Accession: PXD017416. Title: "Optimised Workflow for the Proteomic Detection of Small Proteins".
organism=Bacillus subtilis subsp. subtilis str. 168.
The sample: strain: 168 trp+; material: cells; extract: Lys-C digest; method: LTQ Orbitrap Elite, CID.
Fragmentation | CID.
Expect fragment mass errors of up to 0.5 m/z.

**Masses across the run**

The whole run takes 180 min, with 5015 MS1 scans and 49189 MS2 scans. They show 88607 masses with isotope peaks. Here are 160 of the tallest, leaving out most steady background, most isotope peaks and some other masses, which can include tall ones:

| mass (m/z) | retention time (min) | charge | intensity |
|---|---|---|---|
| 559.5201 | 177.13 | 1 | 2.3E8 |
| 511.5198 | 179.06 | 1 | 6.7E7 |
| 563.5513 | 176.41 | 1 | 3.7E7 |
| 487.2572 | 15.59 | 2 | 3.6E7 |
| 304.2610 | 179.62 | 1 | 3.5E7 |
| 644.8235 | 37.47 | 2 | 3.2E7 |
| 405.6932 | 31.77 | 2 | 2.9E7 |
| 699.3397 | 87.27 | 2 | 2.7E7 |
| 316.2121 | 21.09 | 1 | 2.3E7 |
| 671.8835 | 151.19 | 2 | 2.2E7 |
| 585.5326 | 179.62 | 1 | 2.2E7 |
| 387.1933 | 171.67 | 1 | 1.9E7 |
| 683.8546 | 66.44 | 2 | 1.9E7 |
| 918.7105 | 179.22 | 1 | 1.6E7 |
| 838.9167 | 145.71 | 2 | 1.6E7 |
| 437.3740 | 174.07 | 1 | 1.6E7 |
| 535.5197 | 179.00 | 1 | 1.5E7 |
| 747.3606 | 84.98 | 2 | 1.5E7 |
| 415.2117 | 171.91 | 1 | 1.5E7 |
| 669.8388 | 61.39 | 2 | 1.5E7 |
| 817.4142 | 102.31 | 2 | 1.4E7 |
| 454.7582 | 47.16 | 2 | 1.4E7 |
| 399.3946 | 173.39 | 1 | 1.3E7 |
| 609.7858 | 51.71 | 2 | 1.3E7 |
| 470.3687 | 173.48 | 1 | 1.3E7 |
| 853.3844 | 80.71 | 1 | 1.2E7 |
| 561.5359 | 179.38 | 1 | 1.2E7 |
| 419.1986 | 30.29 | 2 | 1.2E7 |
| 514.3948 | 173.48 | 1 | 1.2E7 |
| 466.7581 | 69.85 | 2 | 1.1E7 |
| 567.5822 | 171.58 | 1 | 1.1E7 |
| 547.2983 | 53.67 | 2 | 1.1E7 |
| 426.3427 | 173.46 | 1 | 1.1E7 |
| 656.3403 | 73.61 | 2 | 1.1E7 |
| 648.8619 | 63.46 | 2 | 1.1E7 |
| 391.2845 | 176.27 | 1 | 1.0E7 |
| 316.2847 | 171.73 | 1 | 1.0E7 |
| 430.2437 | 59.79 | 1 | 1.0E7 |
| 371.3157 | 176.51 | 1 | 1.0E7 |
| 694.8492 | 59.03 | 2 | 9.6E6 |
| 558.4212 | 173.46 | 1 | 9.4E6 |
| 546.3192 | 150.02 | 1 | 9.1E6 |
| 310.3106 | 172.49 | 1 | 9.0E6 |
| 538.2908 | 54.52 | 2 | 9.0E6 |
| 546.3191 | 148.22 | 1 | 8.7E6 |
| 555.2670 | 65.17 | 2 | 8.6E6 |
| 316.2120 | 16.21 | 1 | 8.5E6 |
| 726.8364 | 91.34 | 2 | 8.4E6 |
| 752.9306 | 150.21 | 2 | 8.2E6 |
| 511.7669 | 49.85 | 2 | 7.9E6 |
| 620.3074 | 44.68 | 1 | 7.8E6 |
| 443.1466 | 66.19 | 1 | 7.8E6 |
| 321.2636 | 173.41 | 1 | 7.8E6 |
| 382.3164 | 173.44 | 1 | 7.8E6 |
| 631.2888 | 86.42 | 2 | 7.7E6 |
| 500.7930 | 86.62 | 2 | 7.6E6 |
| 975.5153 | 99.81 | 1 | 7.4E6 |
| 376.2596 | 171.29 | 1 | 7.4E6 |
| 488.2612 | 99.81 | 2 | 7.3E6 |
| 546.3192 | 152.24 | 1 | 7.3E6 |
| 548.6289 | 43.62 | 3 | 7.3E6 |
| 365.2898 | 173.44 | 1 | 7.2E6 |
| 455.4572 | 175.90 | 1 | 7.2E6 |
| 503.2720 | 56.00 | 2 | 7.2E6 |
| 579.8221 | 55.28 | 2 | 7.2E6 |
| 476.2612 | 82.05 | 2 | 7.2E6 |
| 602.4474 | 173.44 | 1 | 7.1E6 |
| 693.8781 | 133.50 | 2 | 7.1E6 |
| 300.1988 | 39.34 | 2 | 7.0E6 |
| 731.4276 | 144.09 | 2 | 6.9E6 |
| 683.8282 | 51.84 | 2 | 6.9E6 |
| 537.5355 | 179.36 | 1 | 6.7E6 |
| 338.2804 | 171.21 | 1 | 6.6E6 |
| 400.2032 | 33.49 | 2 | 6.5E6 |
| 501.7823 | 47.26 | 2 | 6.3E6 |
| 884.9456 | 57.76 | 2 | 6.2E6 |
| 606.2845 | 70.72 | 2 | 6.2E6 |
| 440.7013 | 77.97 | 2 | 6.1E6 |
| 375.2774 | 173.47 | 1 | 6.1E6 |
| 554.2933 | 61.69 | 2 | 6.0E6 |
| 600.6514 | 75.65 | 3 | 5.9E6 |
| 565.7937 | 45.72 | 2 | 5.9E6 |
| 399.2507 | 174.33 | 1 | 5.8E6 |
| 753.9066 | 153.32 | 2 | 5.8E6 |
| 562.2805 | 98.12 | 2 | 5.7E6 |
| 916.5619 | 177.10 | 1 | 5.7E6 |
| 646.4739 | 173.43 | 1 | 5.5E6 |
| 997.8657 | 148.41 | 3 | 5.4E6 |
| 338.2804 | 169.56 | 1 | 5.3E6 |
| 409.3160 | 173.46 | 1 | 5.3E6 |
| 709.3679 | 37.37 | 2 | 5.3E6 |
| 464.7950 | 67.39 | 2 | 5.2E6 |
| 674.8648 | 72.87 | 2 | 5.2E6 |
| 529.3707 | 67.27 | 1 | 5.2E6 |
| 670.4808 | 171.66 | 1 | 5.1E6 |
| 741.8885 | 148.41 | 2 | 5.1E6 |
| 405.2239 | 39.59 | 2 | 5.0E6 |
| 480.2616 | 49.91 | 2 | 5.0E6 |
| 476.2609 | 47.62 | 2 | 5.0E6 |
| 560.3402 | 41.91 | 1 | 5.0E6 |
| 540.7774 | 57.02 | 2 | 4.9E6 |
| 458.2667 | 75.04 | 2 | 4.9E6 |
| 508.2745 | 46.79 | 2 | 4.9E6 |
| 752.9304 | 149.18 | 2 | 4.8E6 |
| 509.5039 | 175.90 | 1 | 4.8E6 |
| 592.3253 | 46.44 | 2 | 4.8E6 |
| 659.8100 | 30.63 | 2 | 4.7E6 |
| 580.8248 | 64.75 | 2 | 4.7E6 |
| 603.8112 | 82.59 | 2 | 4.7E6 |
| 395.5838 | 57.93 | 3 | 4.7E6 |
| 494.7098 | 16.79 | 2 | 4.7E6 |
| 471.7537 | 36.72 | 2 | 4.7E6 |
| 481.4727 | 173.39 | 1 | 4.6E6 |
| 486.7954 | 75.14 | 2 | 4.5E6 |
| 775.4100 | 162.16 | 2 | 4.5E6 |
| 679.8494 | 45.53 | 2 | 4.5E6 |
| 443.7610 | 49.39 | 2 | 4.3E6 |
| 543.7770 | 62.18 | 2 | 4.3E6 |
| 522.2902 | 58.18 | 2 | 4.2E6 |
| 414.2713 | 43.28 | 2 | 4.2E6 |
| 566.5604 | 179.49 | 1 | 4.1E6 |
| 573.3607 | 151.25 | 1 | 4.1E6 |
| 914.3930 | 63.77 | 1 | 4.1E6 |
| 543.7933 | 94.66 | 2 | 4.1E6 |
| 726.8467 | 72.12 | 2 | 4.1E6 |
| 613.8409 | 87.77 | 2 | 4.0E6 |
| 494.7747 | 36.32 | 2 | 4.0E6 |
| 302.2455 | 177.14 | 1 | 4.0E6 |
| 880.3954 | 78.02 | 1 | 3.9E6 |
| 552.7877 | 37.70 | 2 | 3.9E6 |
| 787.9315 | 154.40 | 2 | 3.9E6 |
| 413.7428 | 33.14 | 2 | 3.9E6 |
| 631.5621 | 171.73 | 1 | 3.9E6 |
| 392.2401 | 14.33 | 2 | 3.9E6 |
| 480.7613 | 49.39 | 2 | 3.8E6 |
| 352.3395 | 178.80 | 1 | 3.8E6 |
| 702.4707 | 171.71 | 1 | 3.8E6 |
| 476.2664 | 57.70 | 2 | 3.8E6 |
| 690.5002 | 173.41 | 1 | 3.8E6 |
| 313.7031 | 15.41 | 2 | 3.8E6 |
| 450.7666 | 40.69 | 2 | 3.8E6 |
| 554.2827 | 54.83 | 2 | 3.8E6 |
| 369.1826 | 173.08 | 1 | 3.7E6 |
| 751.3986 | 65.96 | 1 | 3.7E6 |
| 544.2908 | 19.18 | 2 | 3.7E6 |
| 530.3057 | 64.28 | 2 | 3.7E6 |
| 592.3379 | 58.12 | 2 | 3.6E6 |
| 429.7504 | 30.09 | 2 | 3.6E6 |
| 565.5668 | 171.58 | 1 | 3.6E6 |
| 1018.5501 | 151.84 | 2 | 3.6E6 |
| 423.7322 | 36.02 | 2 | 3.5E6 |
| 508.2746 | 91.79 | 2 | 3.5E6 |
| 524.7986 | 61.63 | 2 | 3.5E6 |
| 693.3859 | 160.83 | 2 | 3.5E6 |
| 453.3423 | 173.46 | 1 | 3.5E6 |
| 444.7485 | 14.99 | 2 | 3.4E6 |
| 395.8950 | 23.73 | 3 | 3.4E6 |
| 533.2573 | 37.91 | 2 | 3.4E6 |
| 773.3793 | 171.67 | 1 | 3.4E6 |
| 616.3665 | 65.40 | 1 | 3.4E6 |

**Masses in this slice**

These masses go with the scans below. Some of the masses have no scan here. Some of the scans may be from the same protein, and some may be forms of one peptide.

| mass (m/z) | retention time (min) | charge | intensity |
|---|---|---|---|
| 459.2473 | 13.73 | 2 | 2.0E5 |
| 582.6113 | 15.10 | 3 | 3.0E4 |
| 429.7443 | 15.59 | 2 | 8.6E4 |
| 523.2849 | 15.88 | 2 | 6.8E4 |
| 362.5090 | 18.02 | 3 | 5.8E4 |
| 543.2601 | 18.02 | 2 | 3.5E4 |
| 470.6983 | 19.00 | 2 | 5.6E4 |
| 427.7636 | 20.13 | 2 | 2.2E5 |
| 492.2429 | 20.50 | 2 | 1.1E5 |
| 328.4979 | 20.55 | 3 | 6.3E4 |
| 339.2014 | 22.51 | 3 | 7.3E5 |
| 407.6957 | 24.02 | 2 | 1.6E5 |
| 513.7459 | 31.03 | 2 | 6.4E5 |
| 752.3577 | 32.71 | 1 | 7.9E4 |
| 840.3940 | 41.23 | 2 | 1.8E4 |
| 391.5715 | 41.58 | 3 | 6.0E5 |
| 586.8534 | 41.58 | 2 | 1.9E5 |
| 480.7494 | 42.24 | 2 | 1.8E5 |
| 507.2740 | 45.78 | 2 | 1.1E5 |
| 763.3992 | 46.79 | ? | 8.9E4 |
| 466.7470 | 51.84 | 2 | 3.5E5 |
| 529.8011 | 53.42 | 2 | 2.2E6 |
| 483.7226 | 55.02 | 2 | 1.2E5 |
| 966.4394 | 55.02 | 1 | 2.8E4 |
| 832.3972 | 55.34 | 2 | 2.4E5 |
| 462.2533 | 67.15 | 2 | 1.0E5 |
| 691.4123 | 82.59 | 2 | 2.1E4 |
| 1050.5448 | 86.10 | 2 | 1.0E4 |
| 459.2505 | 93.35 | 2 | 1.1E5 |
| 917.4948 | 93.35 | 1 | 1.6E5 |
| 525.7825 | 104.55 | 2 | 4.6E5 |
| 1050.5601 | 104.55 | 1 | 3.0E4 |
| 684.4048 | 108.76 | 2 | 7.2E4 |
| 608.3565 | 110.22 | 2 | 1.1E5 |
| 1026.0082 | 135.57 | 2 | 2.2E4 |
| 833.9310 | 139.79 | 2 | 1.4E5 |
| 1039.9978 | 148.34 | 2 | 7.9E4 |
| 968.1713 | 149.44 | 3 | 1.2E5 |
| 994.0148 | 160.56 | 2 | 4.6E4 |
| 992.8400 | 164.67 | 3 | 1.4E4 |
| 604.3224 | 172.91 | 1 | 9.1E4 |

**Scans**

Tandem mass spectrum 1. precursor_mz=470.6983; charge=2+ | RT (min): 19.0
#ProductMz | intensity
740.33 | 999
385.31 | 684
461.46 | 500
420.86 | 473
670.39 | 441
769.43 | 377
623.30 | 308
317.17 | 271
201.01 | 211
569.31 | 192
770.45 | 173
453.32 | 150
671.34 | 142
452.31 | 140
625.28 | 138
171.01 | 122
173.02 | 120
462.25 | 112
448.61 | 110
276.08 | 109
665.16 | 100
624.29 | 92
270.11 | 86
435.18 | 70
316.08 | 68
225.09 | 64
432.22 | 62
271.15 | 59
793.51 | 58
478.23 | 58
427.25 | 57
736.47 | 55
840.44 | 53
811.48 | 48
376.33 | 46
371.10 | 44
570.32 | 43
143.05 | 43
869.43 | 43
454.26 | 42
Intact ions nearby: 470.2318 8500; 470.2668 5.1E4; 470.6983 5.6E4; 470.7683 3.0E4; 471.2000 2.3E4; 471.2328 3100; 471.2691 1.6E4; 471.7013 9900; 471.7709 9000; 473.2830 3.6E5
Annotation: 173.02 (a2) | 201.01 (b2) | 276.08 (y2) | 316.08 (b3) | 461.46 (p-H2O++) | 478.23 (y4) | 625.28 (y5) | 665.16 (b6) | 740.33 (y6) | 869.43 (y7)
Peptide call: AEDFSDEK (confidence 99%)

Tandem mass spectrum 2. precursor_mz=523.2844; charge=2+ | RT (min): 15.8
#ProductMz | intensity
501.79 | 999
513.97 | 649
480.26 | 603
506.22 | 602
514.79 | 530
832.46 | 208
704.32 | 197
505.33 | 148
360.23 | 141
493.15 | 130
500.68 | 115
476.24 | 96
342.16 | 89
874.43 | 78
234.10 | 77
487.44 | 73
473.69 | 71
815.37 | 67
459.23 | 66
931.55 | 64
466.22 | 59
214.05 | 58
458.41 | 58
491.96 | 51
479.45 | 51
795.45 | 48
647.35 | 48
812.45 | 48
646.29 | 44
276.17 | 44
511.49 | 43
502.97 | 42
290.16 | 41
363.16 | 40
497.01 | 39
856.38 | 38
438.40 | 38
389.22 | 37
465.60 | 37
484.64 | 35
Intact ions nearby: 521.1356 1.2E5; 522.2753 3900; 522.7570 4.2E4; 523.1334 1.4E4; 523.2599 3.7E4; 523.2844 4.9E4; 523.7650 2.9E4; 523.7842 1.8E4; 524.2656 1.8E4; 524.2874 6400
Annotation: 214.05 (b2) | 234.10 (y2) | 342.16 (b3) | 363.16 (y3) | 459.23 (y4-NH3) | 473.69 (y8++) | 476.24 (y4) | 513.97 (p-H2O++) | 647.35 (y5) | 704.32 (y6) | 795.45 (b7-NH3) | 812.45 (b7) | 815.37 (y7-NH3) | 832.46 (y7)
Peptide call: VNQGK[Carbamyl]LESK (confidence 90%)

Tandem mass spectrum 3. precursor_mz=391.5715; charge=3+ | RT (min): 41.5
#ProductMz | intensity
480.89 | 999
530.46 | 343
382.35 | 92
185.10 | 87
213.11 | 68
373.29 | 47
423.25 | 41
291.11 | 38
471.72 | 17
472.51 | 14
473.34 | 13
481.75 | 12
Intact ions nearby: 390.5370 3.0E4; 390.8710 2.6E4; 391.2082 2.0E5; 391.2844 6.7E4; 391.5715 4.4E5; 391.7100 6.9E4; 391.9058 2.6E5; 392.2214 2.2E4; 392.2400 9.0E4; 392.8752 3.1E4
Annotation: 185.10 (a2) | 213.11 (b2) | 423.25 (y7++) | 480.89 (y8++) | 530.46 (y9++)
Peptide call: IVDTLNRTLK (confidence 90%)

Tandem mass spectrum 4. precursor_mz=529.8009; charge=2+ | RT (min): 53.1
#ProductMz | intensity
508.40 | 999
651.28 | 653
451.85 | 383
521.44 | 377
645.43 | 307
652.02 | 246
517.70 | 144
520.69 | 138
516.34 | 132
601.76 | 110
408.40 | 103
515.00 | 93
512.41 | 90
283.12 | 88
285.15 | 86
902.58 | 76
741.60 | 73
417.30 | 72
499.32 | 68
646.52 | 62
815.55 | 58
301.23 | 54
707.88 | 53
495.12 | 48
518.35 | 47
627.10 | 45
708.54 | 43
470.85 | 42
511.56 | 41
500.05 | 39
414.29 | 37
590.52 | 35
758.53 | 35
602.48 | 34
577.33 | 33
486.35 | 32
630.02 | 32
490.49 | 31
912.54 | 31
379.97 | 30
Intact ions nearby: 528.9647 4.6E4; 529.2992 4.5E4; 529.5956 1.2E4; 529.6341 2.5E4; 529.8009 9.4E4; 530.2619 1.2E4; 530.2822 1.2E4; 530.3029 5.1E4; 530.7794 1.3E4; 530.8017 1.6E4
Annotation: 283.12 (b3-H2O) | 301.23 (b3) | 379.97 (y6++) | 408.40 (y7++) | 414.29 (b4) | 417.30 (y3) | 451.85 (y8++) | 499.32 (y4-NH3) | 516.34 (y4) | 520.69 (p-H2O++) | 645.43 (y5) | 646.52 (y5 iso1) | 758.53 (y6) | 815.55 (y7) | 902.58 (y8) | 912.54 (b8)
Peptide call: [Carbamyl]-LSGIEVNRK (confidence 90%)

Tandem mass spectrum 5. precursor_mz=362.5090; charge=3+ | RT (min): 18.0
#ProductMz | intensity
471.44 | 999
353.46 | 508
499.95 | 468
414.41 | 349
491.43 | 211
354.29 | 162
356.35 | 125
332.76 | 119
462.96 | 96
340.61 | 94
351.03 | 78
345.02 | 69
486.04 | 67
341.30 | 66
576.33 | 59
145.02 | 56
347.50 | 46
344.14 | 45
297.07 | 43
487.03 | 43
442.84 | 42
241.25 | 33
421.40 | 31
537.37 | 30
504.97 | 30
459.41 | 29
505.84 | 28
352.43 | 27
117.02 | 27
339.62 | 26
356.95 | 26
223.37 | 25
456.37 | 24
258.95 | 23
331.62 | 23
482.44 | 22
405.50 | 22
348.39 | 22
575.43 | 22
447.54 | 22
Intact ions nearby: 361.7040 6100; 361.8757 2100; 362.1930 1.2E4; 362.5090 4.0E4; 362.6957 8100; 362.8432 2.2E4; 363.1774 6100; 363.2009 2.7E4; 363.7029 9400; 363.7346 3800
Annotation: 145.02 (b2) | 332.76 (y5++) | 414.41 (y6++) | 471.44 (y7++) | 499.95 (y8++)
Peptide call: SGNYAFRDR (confidence 99%)

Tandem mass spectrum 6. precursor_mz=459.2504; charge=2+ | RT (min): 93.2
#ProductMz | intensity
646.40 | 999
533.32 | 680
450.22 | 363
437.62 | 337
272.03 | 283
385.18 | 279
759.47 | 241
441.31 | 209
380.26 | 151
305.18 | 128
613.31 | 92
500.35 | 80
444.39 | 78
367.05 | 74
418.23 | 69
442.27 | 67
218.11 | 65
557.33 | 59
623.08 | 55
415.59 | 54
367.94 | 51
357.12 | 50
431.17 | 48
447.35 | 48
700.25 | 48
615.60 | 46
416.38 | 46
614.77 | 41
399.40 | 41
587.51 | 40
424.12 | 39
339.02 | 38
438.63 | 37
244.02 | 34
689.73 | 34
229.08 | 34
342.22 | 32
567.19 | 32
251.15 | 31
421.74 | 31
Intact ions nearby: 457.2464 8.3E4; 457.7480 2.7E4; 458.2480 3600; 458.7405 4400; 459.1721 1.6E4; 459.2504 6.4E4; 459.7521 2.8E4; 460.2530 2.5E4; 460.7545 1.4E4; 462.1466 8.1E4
Annotation: 218.11 (y2) | 272.03 (b2) | 305.18 (y3) | 357.12 (a3) | 380.26 (y7++) | 385.18 (b3) | 418.23 (y4) | 450.22 (p-H2O++) | 500.35 (b4) | 533.32 (y5) | 613.31 (b5) | 646.40 (y6) | 700.25 (b6) | 759.47 (y7)
Peptide call: [Carbamyl]-DIIDISAK (confidence 85%)

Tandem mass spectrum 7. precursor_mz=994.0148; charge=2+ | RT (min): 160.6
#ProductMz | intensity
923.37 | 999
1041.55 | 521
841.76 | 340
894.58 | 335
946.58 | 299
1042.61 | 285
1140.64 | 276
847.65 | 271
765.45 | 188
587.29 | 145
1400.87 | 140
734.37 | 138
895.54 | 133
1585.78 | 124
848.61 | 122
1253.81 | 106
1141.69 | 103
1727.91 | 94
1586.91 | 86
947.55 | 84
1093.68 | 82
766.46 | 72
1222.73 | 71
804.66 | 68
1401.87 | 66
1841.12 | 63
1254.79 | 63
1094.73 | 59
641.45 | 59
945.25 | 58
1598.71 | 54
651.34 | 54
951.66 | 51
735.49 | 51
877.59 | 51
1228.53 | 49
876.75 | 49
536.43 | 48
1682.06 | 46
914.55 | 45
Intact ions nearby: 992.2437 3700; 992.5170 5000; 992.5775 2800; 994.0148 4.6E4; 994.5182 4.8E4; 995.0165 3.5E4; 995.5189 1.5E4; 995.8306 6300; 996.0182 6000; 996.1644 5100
Annotation: 536.43 (y4) | 587.29 (b5) | 651.34 (y5) | 734.37 (b6) | 735.49 (b6 iso1) | 765.45 (y6) | 766.46 (y6 iso1) | 841.76 (y14++) | 847.65 (b7) | 848.61 (b7 iso1) | 877.59 (y7-NH3) | 894.58 (y7) | 895.54 (y7 iso1) | 923.37 (y15++) | 946.58 (b8) | 947.55 (b8 iso1) | 1041.55 (y8) | 1042.61 (y8 iso1) | 1093.68 (b9) | 1094.73 (b9 iso1) | 1140.64 (y9) | 1141.69 (y9 iso1) | 1222.73 (b10) | 1253.81 (y10) | 1254.79 (y10 iso1) | 1400.87 (y11) | 1401.87 (y11 iso1) | 1682.06 (y14) | 1727.91 (b14) | 1841.12 (b15)
Peptide call: [Carbamyl]-VYPLAFLVFENDFELK (confidence 90%)

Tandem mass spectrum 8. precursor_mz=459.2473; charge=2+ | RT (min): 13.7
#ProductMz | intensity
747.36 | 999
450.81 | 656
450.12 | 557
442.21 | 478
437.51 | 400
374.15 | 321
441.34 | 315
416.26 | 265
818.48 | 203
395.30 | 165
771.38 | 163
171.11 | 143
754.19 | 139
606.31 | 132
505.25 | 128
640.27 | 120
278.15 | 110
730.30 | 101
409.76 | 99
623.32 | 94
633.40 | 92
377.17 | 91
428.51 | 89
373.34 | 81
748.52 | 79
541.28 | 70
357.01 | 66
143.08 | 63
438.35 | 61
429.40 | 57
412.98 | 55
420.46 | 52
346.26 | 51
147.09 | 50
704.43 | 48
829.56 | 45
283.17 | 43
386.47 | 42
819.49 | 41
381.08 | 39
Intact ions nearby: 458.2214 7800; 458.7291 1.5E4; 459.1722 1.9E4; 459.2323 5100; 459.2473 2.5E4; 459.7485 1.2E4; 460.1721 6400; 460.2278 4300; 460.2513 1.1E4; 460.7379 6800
Annotation: 143.08 (a2) | 147.09 (y1) | 171.11 (b2) | 278.15 (y2) | 374.15 (y6++) | 377.17 (y3) | 395.30 (b4-H2O) | 409.76 (y7++) | 450.12 (p-H2O++) | 505.25 (y4) | 541.28 (b5) | 623.32 (b6-NH3) | 633.40 (y5) | 640.27 (b6) | 730.30 (y6-NH3) | 747.36 (y6) | 748.52 (y6 iso1) | 771.38 (b7) | 818.48 (y7) | 819.49 (y7 iso1)
Peptide call: VANQQVMK (confidence 99%)

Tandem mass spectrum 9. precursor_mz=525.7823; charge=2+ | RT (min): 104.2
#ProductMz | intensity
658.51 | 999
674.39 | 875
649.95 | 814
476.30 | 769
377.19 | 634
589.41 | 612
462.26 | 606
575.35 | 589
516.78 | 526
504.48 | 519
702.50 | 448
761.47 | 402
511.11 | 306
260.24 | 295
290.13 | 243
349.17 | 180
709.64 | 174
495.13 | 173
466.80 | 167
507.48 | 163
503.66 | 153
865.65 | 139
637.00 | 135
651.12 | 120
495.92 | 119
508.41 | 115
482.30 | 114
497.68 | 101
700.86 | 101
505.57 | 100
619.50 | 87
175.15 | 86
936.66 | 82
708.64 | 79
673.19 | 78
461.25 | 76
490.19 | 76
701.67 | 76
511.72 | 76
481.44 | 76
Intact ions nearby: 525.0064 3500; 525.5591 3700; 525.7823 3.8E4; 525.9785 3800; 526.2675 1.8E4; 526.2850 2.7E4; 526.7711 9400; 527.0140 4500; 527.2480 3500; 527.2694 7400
Annotation: 175.15 (y1) | 290.13 (y2) | 349.17 (b3) | 377.19 (y3) | 462.26 (b4) | 476.30 (y4) | 516.78 (p-H2O++) | 575.35 (b5) | 589.41 (y5) | 674.39 (b6) | 702.50 (y6) | 761.47 (b7) | 865.65 (y7) | 936.66 (y8)
Peptide call: [Carbamyl]-AAYILVSDR (confidence 90%)

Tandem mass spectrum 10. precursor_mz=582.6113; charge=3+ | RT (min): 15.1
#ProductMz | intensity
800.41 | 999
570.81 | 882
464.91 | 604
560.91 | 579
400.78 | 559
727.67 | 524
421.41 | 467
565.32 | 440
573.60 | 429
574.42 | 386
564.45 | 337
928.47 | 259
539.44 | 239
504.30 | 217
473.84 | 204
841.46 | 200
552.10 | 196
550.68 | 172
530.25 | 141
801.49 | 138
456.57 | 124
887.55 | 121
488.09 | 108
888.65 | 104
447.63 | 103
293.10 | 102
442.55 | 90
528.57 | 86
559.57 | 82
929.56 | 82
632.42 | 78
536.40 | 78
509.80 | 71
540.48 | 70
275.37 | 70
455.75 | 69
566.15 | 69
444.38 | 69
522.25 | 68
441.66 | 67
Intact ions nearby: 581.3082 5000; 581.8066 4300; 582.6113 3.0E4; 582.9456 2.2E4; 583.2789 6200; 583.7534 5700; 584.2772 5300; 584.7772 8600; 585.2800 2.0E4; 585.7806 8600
Annotation: 293.10 (b2) | 400.78 (y7++) | 421.41 (b7-H2O++) | 444.38 (y8++) | 464.91 (b8-H2O++) | 473.84 (b8++) | 504.30 (y4) | 522.25 (b9++) | 565.32 (y10++) | 632.42 (y5) | 727.67 (y13++) | 800.41 (y7 or b14++) | 841.46 (b7-H2O) | 887.55 (y8) | 928.47 (b8-H2O) | 929.56 (b8-H2O iso1)
Peptide call: EYPRANQSPAQENNK (confidence 99%)

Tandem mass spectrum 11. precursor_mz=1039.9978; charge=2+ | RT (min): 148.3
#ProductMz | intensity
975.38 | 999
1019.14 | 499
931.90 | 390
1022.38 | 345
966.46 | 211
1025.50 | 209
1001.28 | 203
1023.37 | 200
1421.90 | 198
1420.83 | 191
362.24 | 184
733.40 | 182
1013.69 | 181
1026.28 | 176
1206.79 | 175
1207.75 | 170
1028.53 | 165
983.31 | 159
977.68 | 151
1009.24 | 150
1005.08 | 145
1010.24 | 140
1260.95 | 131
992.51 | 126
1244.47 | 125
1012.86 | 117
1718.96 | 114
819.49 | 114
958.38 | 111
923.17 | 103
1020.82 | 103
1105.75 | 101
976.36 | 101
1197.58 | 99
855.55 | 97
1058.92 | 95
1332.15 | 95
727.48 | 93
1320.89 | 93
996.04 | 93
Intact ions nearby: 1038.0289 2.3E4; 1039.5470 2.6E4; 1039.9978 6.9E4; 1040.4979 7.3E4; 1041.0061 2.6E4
Annotation: 362.24 (y3) | 733.40 (y6) | 855.55 (b8-H2O) | 931.90 (y16++) | 975.38 (y17++) | 977.68 (y8) | 1105.75 (y9) | 1206.79 (y10) | 1420.83 (y12) | 1421.90 (y12 iso1)
Peptide call: [Carbamyl]-SSPNTETLTQMIEEISQK (confidence 35%)

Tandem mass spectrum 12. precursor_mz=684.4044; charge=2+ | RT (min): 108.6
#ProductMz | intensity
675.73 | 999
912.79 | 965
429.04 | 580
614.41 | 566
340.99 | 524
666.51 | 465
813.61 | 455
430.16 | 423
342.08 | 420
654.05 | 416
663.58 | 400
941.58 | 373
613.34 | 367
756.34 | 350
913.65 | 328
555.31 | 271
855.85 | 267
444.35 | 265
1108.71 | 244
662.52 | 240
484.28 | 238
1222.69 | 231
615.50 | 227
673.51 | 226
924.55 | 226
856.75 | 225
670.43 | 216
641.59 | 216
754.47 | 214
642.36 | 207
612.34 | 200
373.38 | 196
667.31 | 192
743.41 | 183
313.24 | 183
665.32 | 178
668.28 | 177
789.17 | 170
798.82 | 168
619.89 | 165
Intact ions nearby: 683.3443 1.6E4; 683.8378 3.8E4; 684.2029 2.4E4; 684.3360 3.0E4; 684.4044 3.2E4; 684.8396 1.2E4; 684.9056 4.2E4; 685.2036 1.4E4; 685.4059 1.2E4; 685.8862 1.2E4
Annotation: 313.24 (b3) | 373.38 (y3) | 444.35 (y4) | 484.28 (b5) | 555.31 (b6) | 612.34 (b7) | 613.34 (y14++) | 614.41 (y6) | 615.50 (y6 iso1) | 665.32 (b8-H2O) | 675.73 (p-H2O++) | 754.47 (b9) | 756.34 (y8) | 813.61 (y9) | 924.55 (b11) | 941.58 (y11) | 1108.71 (b13)
Peptide call: [Carbamyl]-VVANGAGAAGIAIIK (confidence 85%)

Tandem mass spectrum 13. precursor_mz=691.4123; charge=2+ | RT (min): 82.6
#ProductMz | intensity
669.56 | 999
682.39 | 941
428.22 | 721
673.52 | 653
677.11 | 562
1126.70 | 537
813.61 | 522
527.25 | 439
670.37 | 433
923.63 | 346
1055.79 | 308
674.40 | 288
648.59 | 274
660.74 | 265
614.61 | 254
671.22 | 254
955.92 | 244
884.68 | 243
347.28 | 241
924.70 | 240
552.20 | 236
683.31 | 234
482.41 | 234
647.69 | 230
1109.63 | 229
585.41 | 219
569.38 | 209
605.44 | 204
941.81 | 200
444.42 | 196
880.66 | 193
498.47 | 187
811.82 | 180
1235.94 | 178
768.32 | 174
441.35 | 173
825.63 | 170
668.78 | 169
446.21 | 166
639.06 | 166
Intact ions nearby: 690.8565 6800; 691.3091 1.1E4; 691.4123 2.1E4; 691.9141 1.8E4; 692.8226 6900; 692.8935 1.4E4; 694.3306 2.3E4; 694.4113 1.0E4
Against scan 12, this peptide measures about 14.02 Da heavier. Shared peaks include scan 12's y4, y6, y9 and y11. Shifted by that mass: that scan's b5 to 498.47, b6 to 569.38, b9 to 768.32.
Annotation: 441.35 (b4) | 444.42 (y4) | 498.47 (b5) | 552.20 (b6-NH3) | 569.38 (b6) | 614.61 (y6) | 682.39 (p-H2O++) | 768.32 (b9) | 813.61 (y9) | 825.63 (b10) | 884.68 (y10) | 941.81 (y11) | 1055.79 (y12) | 1109.63 (y13-NH3) | 1126.70 (y13) | 1235.94 (b14)
Peptide call: [Carbamidomethyl]-VVANGAGAAGIAIIK (confidence 60%)

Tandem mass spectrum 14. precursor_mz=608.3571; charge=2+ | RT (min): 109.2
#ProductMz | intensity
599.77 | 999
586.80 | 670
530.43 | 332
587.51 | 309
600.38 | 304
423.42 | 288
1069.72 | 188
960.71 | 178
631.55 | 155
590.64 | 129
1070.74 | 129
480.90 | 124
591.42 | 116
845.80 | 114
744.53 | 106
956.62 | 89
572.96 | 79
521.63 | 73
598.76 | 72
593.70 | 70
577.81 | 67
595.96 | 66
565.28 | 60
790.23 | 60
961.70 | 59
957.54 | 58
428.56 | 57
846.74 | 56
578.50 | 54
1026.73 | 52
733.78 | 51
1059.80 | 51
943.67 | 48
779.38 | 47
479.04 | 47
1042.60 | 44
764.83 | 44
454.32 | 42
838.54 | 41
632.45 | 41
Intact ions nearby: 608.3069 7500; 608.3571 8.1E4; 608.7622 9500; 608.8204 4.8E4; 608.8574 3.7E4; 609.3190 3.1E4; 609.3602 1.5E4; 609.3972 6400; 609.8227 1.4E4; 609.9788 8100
Compared with scan 3, this peptide measures about 43.01 Da heavier. The peaks in common include that scan's y7++, y8++ and y9++.
Annotation: 423.42 (y7++) | 454.32 (b4-H2O) | 480.90 (y8++) | 530.43 (y9++) | 599.77 (p-H2O++) | 631.55 (y5) | 632.45 (y5 iso1) | 744.53 (y6) | 838.54 (b7-NH3) | 845.80 (y7) | 846.74 (y7 iso1) | 943.67 (y8-NH3) | 956.62 (b8) | 957.54 (b8 iso1) | 960.71 (y8) | 961.70 (y8 iso1) | 1059.80 (y9) | 1069.72 (b9) | 1070.74 (b9 iso1)
Peptide call: [Carbamyl]-IVDTLNRTLK (confidence 85%)

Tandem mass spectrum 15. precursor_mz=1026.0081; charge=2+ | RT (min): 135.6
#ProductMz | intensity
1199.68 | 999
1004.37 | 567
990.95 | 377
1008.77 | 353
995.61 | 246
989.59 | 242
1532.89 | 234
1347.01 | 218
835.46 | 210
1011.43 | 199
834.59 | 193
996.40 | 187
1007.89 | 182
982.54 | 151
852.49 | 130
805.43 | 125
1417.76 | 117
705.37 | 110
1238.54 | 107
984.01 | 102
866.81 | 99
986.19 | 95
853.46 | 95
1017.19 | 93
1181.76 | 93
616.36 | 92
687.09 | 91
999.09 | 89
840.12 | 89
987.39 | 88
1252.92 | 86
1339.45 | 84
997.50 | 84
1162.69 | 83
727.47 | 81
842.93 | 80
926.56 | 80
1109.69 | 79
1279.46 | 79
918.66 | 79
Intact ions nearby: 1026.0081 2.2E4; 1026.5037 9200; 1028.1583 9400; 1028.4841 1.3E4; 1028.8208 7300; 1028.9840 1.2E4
Annotation: none
Peptide call: not identified

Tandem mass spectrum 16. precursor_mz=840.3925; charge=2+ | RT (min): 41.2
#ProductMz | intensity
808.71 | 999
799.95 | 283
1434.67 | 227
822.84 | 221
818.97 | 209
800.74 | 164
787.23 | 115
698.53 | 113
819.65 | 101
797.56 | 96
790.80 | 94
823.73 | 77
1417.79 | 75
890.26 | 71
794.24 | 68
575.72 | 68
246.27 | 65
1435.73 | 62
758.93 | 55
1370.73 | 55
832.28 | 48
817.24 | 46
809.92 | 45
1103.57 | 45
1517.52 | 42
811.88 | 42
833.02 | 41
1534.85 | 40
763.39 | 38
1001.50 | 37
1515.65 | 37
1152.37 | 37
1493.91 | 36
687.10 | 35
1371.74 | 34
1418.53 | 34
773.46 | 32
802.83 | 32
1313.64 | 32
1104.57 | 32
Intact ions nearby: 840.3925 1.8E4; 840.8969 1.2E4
Annotation: 246.27 (y2) | 698.53 (y12++) | 773.46 (b7-NH3) | 790.80 (y14++) | 1001.50 (b9) | 1103.57 (y10) | 1104.57 (y10 iso1) | 1417.79 (b13-NH3) | 1434.67 (b13) | 1435.73 (b13 iso1) | 1515.65 (b14-H2O)
Peptide call: [Carbamyl]-GAIYEGRPNGM[Oxidation]NDVK (confidence 30%)

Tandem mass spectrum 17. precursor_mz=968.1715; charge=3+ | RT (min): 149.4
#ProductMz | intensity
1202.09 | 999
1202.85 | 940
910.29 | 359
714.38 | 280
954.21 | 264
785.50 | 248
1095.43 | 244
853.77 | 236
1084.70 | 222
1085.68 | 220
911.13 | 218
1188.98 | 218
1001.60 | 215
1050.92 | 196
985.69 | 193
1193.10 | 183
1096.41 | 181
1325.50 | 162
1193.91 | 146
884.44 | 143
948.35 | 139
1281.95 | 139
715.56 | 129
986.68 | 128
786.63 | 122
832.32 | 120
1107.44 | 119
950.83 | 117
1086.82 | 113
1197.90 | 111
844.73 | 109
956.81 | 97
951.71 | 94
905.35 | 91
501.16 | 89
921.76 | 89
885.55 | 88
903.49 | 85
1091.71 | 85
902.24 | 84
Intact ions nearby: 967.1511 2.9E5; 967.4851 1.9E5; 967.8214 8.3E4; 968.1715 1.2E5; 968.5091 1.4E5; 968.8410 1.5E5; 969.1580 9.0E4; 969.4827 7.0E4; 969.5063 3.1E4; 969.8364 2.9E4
Annotation: 501.16 (b4) | 714.38 (y7) | 715.56 (y7 iso1) | 785.50 (y8) | 786.63 (y8 iso1) | 853.77 (b15++) | 884.44 (y9) | 885.55 (y9 iso1) | 910.29 (b16++) | 985.69 (y10) | 986.68 (y10 iso1) | 1084.70 (y11) | 1197.90 (y12) | 1202.09 (y23++)
Peptide call: [Carbamyl]-ETNIPVFHDDQHGTAIVTVAGLVNALK (confidence 35%)

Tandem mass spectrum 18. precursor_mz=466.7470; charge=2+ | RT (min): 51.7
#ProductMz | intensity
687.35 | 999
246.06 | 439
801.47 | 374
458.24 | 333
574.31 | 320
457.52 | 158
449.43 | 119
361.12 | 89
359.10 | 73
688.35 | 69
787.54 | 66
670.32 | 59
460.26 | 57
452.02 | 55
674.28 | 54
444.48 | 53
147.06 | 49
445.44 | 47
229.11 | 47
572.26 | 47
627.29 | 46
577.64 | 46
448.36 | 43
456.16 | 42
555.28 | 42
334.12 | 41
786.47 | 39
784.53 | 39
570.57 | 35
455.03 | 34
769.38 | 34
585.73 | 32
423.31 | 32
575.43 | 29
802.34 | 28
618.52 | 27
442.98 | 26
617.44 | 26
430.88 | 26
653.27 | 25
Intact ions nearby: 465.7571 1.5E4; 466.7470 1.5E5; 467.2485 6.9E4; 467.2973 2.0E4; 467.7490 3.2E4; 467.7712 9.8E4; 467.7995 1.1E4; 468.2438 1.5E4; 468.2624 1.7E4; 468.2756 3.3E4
Annotation: 147.06 (y1) | 246.06 (b2 or y2) | 359.10 (b3) | 361.12 (y3) | 456.16 (b4-NH3) | 457.52 (p-H2O++) | 460.26 (y4) | 555.28 (b5-NH3) | 572.26 (b5) | 574.31 (y5) | 575.43 (y5 iso1) | 687.35 (y6) | 688.35 (y6 iso1) | 769.38 (b7-NH3) | 786.47 (b7) | 801.47 (y7) | 802.34 (y7 iso1)
Peptide call: MNINVDVK (confidence 99%)

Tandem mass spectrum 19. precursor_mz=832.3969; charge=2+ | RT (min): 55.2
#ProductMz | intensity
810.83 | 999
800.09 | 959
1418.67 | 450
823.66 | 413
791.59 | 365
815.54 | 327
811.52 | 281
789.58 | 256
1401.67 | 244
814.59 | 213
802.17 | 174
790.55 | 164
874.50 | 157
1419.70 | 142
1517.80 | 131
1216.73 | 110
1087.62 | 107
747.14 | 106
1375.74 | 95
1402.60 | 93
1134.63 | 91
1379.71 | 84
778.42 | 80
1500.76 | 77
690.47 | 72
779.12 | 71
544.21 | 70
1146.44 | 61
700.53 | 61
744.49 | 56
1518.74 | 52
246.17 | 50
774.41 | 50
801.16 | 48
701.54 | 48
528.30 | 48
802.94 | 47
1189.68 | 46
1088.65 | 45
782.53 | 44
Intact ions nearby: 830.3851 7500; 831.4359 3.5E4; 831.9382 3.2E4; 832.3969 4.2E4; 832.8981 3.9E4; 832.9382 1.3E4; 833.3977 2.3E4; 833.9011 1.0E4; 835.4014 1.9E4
Annotation: 246.17 (y2) | 544.21 (y10++) | 690.47 (y12++) | 747.14 (y13++) | 782.53 (y14++) | 823.66 (p-H2O++) | 874.50 (y8) | 1087.62 (y10) | 1088.65 (y10 iso1) | 1189.68 (b11) | 1216.73 (y11) | 1379.71 (y12) | 1401.67 (b13-NH3) | 1402.60 (b13-NH3 iso1) | 1418.67 (b13) | 1419.70 (b13 iso1) | 1500.76 (b14-NH3) | 1517.80 (b14) | 1518.74 (b14 iso1)
Peptide call: [Carbamyl]-GAIYEGRPNGMNDVK (confidence 85%)

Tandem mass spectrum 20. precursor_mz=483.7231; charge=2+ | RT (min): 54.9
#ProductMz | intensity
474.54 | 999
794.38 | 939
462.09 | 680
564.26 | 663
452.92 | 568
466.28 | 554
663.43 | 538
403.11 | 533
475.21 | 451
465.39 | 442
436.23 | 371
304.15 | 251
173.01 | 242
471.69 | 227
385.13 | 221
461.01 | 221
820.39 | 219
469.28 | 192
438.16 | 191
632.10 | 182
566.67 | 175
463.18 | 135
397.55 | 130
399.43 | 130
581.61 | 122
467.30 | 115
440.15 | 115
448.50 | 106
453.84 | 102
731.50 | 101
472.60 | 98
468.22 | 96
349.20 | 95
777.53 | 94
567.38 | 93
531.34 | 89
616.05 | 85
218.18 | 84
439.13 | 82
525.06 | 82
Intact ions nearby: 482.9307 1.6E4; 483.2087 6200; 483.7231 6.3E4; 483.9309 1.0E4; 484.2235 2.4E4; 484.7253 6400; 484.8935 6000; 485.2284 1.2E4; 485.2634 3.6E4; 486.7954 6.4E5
Annotation: 173.01 (b1) | 218.18 (y2) | 304.15 (b2) | 349.20 (y3) | 385.13 (b3-H2O) | 403.11 (b3) | 436.23 (y4) | 474.54 (p-H2O++) | 531.34 (b4) | 564.26 (y5) | 663.43 (y6) | 794.38 (y7) | 820.39 (b7)
Peptide call: [Carbamyl]-EMVQSMAK (confidence 85%)

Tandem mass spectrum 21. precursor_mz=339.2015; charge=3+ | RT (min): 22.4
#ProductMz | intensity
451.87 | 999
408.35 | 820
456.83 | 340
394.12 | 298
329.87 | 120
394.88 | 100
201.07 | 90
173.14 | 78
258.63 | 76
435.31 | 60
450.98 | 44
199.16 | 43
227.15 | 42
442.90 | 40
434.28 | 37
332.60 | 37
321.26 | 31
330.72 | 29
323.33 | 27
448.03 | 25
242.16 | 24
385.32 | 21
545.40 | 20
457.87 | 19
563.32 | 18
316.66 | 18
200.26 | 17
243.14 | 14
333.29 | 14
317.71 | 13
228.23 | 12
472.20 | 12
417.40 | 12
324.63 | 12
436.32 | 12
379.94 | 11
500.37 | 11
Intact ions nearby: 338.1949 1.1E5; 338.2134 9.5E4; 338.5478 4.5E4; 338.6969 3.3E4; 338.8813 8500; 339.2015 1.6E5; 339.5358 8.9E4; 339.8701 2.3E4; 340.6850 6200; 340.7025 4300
Annotation: 201.07 (b2) | 258.63 (y4++) | 323.33 (y5++) | 408.35 (y7++) | 435.31 (b8++) | 451.87 (y8++)
Peptide call: LSGIEVNRK (confidence 99%)

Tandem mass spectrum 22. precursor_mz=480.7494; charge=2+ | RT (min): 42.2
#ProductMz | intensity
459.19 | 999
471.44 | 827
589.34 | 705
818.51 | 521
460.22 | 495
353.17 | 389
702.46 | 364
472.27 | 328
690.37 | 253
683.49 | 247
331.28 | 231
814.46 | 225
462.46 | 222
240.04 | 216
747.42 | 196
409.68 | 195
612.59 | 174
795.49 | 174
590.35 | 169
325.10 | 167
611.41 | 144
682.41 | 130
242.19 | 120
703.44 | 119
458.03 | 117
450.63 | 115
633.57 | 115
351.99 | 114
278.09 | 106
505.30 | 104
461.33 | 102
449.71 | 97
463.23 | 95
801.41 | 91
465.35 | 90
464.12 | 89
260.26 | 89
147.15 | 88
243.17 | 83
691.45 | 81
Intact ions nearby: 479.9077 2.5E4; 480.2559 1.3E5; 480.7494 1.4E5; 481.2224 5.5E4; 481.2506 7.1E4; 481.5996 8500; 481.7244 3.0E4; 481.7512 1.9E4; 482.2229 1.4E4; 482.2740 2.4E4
Against scan 8, this peptide measures about 43.00 Da heavier. Recurring here: that scan's y1, y2, y4, y5, y6 and y7. Moved by the same mass: that scan's b6 to 683.49, b7 to 814.46.
Annotation: 147.15 (y1) | 260.26 (y2-H2O) | 278.09 (y2) | 471.44 (p-H2O++) | 505.30 (y4) | 633.57 (y5) | 683.49 (b6) | 747.42 (y6) | 801.41 (y7-NH3) | 814.46 (b7) | 818.51 (y7)
Peptide call: [Carbamyl]-VANQQVMK (confidence 85%)

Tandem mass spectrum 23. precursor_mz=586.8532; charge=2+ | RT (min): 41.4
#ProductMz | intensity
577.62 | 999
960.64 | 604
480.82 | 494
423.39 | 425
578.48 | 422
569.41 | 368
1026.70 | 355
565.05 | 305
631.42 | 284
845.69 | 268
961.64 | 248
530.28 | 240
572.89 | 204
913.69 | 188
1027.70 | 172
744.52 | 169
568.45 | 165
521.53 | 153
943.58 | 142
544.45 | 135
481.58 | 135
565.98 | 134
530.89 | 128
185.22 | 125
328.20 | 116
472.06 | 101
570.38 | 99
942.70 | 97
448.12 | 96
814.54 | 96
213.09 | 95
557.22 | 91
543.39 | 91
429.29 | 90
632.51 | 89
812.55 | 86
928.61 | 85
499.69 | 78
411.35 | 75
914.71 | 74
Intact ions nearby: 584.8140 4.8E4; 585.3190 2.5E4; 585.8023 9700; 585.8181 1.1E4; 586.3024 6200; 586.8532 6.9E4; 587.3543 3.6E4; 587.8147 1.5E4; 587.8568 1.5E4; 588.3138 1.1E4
The same neutral mass as scan 3, in a different charge state and at about the same time. The peaks in common include that scan's b2, y7++ and y8++.
Annotation: 185.22 (a2) | 213.09 (b2) | 328.20 (b3) | 411.35 (b4-H2O) | 423.39 (y7++) | 429.29 (b4) | 480.82 (y8++) | 577.62 (p-H2O++) | 631.42 (y5) | 632.51 (y5 iso1) | 744.52 (y6) | 812.55 (b7) | 845.69 (y7) | 913.69 (b8) | 914.71 (b8 iso1) | 942.70 (y8-H2O) | 943.58 (y8-NH3) | 960.64 (y8) | 961.64 (y8 iso1) | 1026.70 (b9) | 1027.70 (b9 iso1)
Peptide call: IVDTLNRTLK (confidence 99%)

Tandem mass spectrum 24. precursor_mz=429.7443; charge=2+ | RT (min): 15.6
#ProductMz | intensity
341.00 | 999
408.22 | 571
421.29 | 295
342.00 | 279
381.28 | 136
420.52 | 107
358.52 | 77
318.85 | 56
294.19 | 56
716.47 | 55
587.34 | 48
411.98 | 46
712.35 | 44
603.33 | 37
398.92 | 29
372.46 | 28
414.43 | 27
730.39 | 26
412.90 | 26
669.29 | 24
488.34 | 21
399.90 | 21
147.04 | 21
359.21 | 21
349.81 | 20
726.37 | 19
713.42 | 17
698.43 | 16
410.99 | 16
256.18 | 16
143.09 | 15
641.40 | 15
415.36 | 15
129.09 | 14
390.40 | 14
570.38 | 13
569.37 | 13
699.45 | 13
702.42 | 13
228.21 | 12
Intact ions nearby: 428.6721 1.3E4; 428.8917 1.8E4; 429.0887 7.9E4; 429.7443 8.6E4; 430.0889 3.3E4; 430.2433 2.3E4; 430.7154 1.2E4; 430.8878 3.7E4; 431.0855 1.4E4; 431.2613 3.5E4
Annotation: 147.04 (y1) | 294.19 (y5++) | 420.52 (p-H2O++) | 488.34 (y4) | 587.34 (y5) | 712.35 (b6) | 713.42 (b6 iso1) | 716.47 (y6)
Peptide call: [Carbamyl]-VEVRNAK (confidence 85%)

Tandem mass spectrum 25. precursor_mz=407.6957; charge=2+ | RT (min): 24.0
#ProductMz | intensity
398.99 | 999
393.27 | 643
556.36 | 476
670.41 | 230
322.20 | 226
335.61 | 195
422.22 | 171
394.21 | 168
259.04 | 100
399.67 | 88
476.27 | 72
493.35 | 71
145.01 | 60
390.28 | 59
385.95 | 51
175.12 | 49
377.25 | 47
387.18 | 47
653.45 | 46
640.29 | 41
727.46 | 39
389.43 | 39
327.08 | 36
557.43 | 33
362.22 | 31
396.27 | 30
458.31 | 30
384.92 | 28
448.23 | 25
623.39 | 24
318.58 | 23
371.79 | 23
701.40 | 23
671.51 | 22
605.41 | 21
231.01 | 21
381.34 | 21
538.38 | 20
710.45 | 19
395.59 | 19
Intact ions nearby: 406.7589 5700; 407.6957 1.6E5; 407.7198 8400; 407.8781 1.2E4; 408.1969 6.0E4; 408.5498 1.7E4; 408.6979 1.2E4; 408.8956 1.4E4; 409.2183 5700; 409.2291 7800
Annotation: 145.01 (b2) | 175.12 (y1) | 259.04 (b3) | 322.20 (y2) | 335.61 (y5++) | 393.27 (y3) | 394.21 (y3 iso1) | 398.99 (p-H2O++) | 399.67 (p-NH3++) | 422.22 (b4) | 476.27 (b5-NH3) | 493.35 (b5) | 538.38 (y4-H2O) | 556.36 (y4) | 557.43 (y4 iso1) | 640.29 (b6) | 670.41 (y5) | 671.51 (y5 iso1) | 710.45 (y6-NH3) | 727.46 (y6)
Peptide call: SGNYAFR (confidence 99%)

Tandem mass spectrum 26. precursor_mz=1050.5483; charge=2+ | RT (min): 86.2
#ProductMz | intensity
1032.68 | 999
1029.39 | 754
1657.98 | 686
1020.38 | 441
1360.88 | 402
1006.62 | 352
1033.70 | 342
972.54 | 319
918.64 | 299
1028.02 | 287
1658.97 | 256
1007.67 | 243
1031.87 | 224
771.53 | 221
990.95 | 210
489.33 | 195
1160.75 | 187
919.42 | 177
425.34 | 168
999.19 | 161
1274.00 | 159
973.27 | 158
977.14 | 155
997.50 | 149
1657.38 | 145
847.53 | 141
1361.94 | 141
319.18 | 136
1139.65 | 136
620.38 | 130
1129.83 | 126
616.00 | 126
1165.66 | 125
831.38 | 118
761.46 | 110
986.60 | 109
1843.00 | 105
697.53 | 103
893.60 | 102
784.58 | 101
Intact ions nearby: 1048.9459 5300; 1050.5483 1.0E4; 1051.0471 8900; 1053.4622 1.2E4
Annotation: 425.34 (b4-H2O) | 893.60 (y17++) | 918.64 (y9) | 972.54 (y19++) | 1031.87 (y10) | 1160.75 (y11) | 1274.00 (y12) | 1360.88 (y13) | 1361.94 (y13 iso1) | 1657.98 (y16) | 1658.97 (y16 iso1)
Peptide call: [Carbamyl]-LSAKPAESIEISSNSPEIGK (confidence 90%)

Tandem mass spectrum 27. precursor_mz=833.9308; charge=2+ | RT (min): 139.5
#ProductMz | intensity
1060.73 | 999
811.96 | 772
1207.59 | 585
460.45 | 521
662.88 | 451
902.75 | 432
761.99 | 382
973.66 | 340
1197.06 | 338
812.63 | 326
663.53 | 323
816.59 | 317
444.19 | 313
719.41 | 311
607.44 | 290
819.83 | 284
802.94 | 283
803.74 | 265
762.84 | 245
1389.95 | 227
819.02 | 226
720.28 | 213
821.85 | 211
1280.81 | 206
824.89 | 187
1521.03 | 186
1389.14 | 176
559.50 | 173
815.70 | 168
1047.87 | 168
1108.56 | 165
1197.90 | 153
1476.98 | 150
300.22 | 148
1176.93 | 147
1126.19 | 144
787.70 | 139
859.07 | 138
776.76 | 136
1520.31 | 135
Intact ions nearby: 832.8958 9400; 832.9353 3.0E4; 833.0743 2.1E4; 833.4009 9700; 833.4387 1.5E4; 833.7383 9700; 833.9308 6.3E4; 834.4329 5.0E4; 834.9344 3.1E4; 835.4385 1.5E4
Annotation: 444.19 (b4) | 460.45 (y4) | 559.50 (y5) | 607.44 (b5) | 761.99 (y14++) | 787.70 (y7) | 824.89 (p-H2O++) | 902.75 (y8) | 973.66 (y9) | 1060.73 (y10) | 1108.56 (b10) | 1207.59 (b11) | 1280.81 (y12)
Peptide call: [Carbamyl]-TLEGYSADDLVTVLK (confidence 85%)

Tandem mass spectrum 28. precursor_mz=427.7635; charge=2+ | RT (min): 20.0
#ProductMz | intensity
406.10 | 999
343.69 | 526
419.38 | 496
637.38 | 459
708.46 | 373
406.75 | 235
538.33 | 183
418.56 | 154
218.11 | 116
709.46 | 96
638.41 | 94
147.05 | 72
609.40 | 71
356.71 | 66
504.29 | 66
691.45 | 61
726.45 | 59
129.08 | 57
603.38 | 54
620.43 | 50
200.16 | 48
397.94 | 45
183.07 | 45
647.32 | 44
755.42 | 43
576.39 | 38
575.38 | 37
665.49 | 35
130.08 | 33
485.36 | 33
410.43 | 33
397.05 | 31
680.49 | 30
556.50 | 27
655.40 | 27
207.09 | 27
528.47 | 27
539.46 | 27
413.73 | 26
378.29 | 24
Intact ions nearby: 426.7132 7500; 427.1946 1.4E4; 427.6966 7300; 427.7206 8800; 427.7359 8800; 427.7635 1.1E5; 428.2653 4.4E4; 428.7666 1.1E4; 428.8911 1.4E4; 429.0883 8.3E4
Annotation: 129.08 (y1-H2O) | 147.05 (y1) | 218.11 (y2) | 418.56 (p-H2O++) | 485.36 (y5) | 538.33 (b5) | 539.46 (b5 iso1) | 556.50 (y6) | 609.40 (a6) | 620.43 (b6-NH3) | 637.38 (b6) | 655.40 (y7) | 691.45 (b7-NH3) | 708.46 (b7) | 709.46 (b7 iso1)
Peptide call: [Carbamyl]-RVAPAVAK (confidence 85%)

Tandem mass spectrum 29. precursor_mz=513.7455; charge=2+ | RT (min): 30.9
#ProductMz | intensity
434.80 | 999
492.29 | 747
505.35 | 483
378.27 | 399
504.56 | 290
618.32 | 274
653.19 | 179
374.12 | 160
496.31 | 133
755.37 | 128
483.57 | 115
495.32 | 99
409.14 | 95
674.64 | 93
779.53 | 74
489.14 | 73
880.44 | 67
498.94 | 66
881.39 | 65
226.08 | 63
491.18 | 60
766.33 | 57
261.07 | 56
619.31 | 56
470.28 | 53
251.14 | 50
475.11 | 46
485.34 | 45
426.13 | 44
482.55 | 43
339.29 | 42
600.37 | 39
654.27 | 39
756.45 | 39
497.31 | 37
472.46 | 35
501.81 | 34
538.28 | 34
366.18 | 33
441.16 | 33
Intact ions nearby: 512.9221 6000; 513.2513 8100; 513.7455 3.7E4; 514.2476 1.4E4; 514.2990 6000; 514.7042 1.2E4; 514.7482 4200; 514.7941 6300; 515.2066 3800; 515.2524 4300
Annotation: 261.07 (y2) | 374.12 (y3) | 378.27 (y6++) | 409.14 (b3) | 434.80 (y7++) | 489.14 (y4) | 504.56 (p-H2O++) | 538.28 (b4) | 618.32 (y5) | 619.31 (y5 iso1) | 653.19 (b5) | 654.27 (b5 iso1) | 755.37 (y6) | 756.45 (y6 iso1) | 766.33 (b6) | 880.44 (b7)
Peptide call: [Carbamyl]-DIHEDINK (confidence 85%)

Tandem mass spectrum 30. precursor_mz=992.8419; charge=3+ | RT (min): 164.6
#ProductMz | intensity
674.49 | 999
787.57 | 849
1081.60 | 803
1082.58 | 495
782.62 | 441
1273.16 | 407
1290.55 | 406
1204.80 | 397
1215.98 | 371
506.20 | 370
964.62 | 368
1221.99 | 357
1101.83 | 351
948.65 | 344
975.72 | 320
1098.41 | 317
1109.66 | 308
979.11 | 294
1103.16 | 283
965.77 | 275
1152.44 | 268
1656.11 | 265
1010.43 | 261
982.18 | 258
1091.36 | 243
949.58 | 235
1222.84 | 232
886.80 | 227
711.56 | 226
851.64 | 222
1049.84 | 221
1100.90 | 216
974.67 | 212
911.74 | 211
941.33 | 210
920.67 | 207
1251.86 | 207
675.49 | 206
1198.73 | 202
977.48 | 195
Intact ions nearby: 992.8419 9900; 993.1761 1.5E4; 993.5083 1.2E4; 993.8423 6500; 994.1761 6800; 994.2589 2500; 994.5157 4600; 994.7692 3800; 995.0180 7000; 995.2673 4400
Annotation: 506.20 (y4) | 674.49 (y6) | 675.49 (y6 iso1) | 711.56 (b7) | 782.62 (b8) | 787.57 (y7) | 851.64 (b9-H2O) | 886.80 (y8) | 948.65 (y17++) | 964.62 (b19++) | 1049.84 (y9) | 1081.60 (b11) | 1082.58 (b11 iso1) | 1098.41 (y20++) | 1152.44 (b22++) | 1290.55 (y24++)
Peptide call: [Carbamyl]-IAAVEAIASLVSEDELSADYVIPAPFDK (confidence 35%)

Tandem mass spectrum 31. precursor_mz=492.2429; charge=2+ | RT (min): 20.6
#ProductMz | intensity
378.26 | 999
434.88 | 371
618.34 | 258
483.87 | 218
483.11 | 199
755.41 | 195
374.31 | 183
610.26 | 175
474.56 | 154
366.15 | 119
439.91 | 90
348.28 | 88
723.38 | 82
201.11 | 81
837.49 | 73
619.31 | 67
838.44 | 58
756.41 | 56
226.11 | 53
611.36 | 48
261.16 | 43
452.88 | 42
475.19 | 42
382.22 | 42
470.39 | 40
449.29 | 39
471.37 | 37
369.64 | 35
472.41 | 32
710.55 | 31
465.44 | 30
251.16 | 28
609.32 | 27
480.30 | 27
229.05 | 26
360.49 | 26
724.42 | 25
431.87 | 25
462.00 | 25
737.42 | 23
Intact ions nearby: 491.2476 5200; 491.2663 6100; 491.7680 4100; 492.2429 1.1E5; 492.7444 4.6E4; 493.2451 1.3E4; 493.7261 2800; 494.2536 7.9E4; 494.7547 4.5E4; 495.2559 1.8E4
Relative to scan 29, the neutral mass is about 43.01 Da lighter. The peaks in common include that scan's y2, y3, y5, y6, y6++ and y7++. Moved by the same mass: scan 29's b3 to 366.15, b5 to 610.26, b6 to 723.38, b7 to 837.49.
Annotation: 201.11 (a2) | 229.05 (b2) | 261.16 (y2) | 348.28 (b3-H2O) | 366.15 (b3) | 374.31 (y3) | 378.26 (y6++) | 434.88 (y7++) | 483.11 (p-H2O++) | 610.26 (b5) | 611.36 (b5 iso1) | 618.34 (y5) | 619.31 (y5 iso1) | 723.38 (b6) | 724.42 (b6 iso1) | 737.42 (y6-H2O) | 755.41 (y6) | 756.41 (y6 iso1) | 837.49 (b7)
Peptide call: DIHEDINK (confidence 99%)

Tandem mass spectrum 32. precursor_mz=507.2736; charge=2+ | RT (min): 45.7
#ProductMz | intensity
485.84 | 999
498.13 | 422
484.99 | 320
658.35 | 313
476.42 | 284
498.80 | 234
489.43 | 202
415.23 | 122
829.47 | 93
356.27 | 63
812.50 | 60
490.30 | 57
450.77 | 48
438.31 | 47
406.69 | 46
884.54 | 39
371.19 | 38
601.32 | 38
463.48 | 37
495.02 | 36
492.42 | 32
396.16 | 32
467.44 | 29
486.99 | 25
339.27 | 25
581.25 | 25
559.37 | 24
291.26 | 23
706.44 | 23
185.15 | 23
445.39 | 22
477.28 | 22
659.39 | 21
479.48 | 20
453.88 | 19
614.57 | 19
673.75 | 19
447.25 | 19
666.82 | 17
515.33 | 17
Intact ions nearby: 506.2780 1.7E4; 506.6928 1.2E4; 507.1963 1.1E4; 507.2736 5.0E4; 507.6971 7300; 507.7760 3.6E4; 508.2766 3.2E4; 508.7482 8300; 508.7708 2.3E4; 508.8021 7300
Annotation: 185.15 (b2) | 291.26 (y3) | 339.27 (b3-NH3) | 356.27 (b3) | 396.16 (b4-NH3) | 415.23 (y7++) | 438.31 (y4) | 450.77 (y8++) | 498.13 (p-H2O++) | 559.37 (b5-NH3) | 601.32 (y5) | 658.35 (y6) | 659.39 (y6 iso1) | 706.44 (b6-NH3) | 812.50 (y7-NH3) | 829.47 (y7)
Peptide call: LAK[Carbamyl]GYFGSK (confidence 90%)

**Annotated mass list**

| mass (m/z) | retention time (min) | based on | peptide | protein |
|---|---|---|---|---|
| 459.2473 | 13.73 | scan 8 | VANQQVMK | rplT |
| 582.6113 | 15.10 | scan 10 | EYPRANQSPAQENNK | ydiR |
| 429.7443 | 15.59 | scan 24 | [Carbamyl]-VEVRNAK | ytsJ |
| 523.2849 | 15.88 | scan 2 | VNQGK[Carbamyl]LESK | ytsJ |
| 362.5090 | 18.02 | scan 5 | SGNYAFRDR | rplT |
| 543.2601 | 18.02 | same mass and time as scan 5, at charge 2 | SGNYAFRDR | rplT |
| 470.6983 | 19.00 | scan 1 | AEDFSDEK | yfkK |
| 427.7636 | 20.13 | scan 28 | [Carbamyl]-RVAPAVAK | ytsJ |
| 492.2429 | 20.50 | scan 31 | DIHEDINK | ytsJ |
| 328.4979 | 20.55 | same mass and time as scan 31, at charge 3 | DIHEDINK | ytsJ |
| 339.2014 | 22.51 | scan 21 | LSGIEVNRK | rplT |
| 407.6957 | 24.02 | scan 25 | SGNYAFR | rplT |
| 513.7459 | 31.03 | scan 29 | [Carbamyl]-DIHEDINK | ytsJ |
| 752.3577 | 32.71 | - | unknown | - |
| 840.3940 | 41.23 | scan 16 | [Carbamyl]-GAIYEGRPNGM[Oxidation]NDVK (only a guess) | ytsJ, if the peptide is right |
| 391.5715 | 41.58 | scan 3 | IVDTLNRTLK | ypmA |
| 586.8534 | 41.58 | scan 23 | IVDTLNRTLK | ypmA |
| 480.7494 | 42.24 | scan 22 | [Carbamyl]-VANQQVMK | rplT |
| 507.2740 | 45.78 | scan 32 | LAK[Carbamyl]GYFGSK | rplT |
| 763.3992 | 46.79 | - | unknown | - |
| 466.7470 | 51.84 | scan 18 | MNINVDVK | rsbV |
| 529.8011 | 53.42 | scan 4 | [Carbamyl]-LSGIEVNRK | rplT |
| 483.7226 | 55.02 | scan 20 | [Carbamyl]-EMVQSMAK | ytsJ |
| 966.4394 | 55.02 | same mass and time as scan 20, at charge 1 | [Carbamyl]-EMVQSMAK | ytsJ |
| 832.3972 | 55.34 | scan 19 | [Carbamyl]-GAIYEGRPNGMNDVK | ytsJ |
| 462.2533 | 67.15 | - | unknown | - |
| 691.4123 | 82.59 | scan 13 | [Carbamidomethyl]-VVANGAGAAGIAIIK (uncertain) | ytsJ, if the peptide is right |
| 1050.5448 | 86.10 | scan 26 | [Carbamyl]-LSAKPAESIEISSNSPEIGK | dnaN |
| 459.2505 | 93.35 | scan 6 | [Carbamyl]-DIIDISAK | rsbV |
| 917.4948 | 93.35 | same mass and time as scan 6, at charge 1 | [Carbamyl]-DIIDISAK | rsbV |
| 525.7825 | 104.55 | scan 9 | [Carbamyl]-AAYILVSDR | lutC |
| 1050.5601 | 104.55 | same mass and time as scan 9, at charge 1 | [Carbamyl]-AAYILVSDR | lutC |
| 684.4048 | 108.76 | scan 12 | [Carbamyl]-VVANGAGAAGIAIIK | ytsJ |
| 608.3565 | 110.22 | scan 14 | [Carbamyl]-IVDTLNRTLK | ypmA |
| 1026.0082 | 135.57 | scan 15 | unknown | - |
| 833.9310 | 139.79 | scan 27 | [Carbamyl]-TLEGYSADDLVTVLK | lutC |
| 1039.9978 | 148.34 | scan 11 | [Carbamyl]-SSPNTETLTQMIEEISQK (only a guess) | yfkK, if the peptide is right |
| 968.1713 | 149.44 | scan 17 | [Carbamyl]-ETNIPVFHDDQHGTAIVTVAGLVNALK (only a guess) | ytsJ, if the peptide is right |
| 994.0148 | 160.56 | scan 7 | [Carbamyl]-VYPLAFLVFENDFELK | ydiR |
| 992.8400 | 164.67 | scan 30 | [Carbamyl]-IAAVEAIASLVSEDELSADYVIPAPFDK (only a guess) | ytsJ, if the peptide is right |
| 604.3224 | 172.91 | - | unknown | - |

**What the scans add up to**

- Scans 2, 12, 19, 20, 24, 28, 29 and 31: 7 peptides of Bifunctional malic/malolactic enzyme (ytsJ, O34962). These scans cover residues 13-21, 24-30, 46-53, 187-201, 218-232, 270-277 and 370-377 of its 410 residues. Scans 13, 16, 17 and 30 may belong here too.
- Scans 4, 5, 8, 21, 22, 25 and 32: 5 peptides of Large ribosomal subunit protein bL20 (rplT, P55873). These scans cover residues 20-28, 34-50 and 85-93 of its 119 residues.
- Scans 6 and 18: 2 peptides of Anti-sigma-B factor antagonist (rsbV, P17903). These scans cover residues 1-8 and 96-103 of its 109 residues.
- Scans 7 and 10: 2 peptides of Type II restriction enzyme BsuMI component YdiR (ydiR, O35025). These scans cover residues 134-149 and 163-177 of its 313 residues.
- Scans 9 and 27: 2 peptides of Lactate utilization protein C (lutC, O32259). These scans cover residues 42-56 and 232-240 of its 240 residues.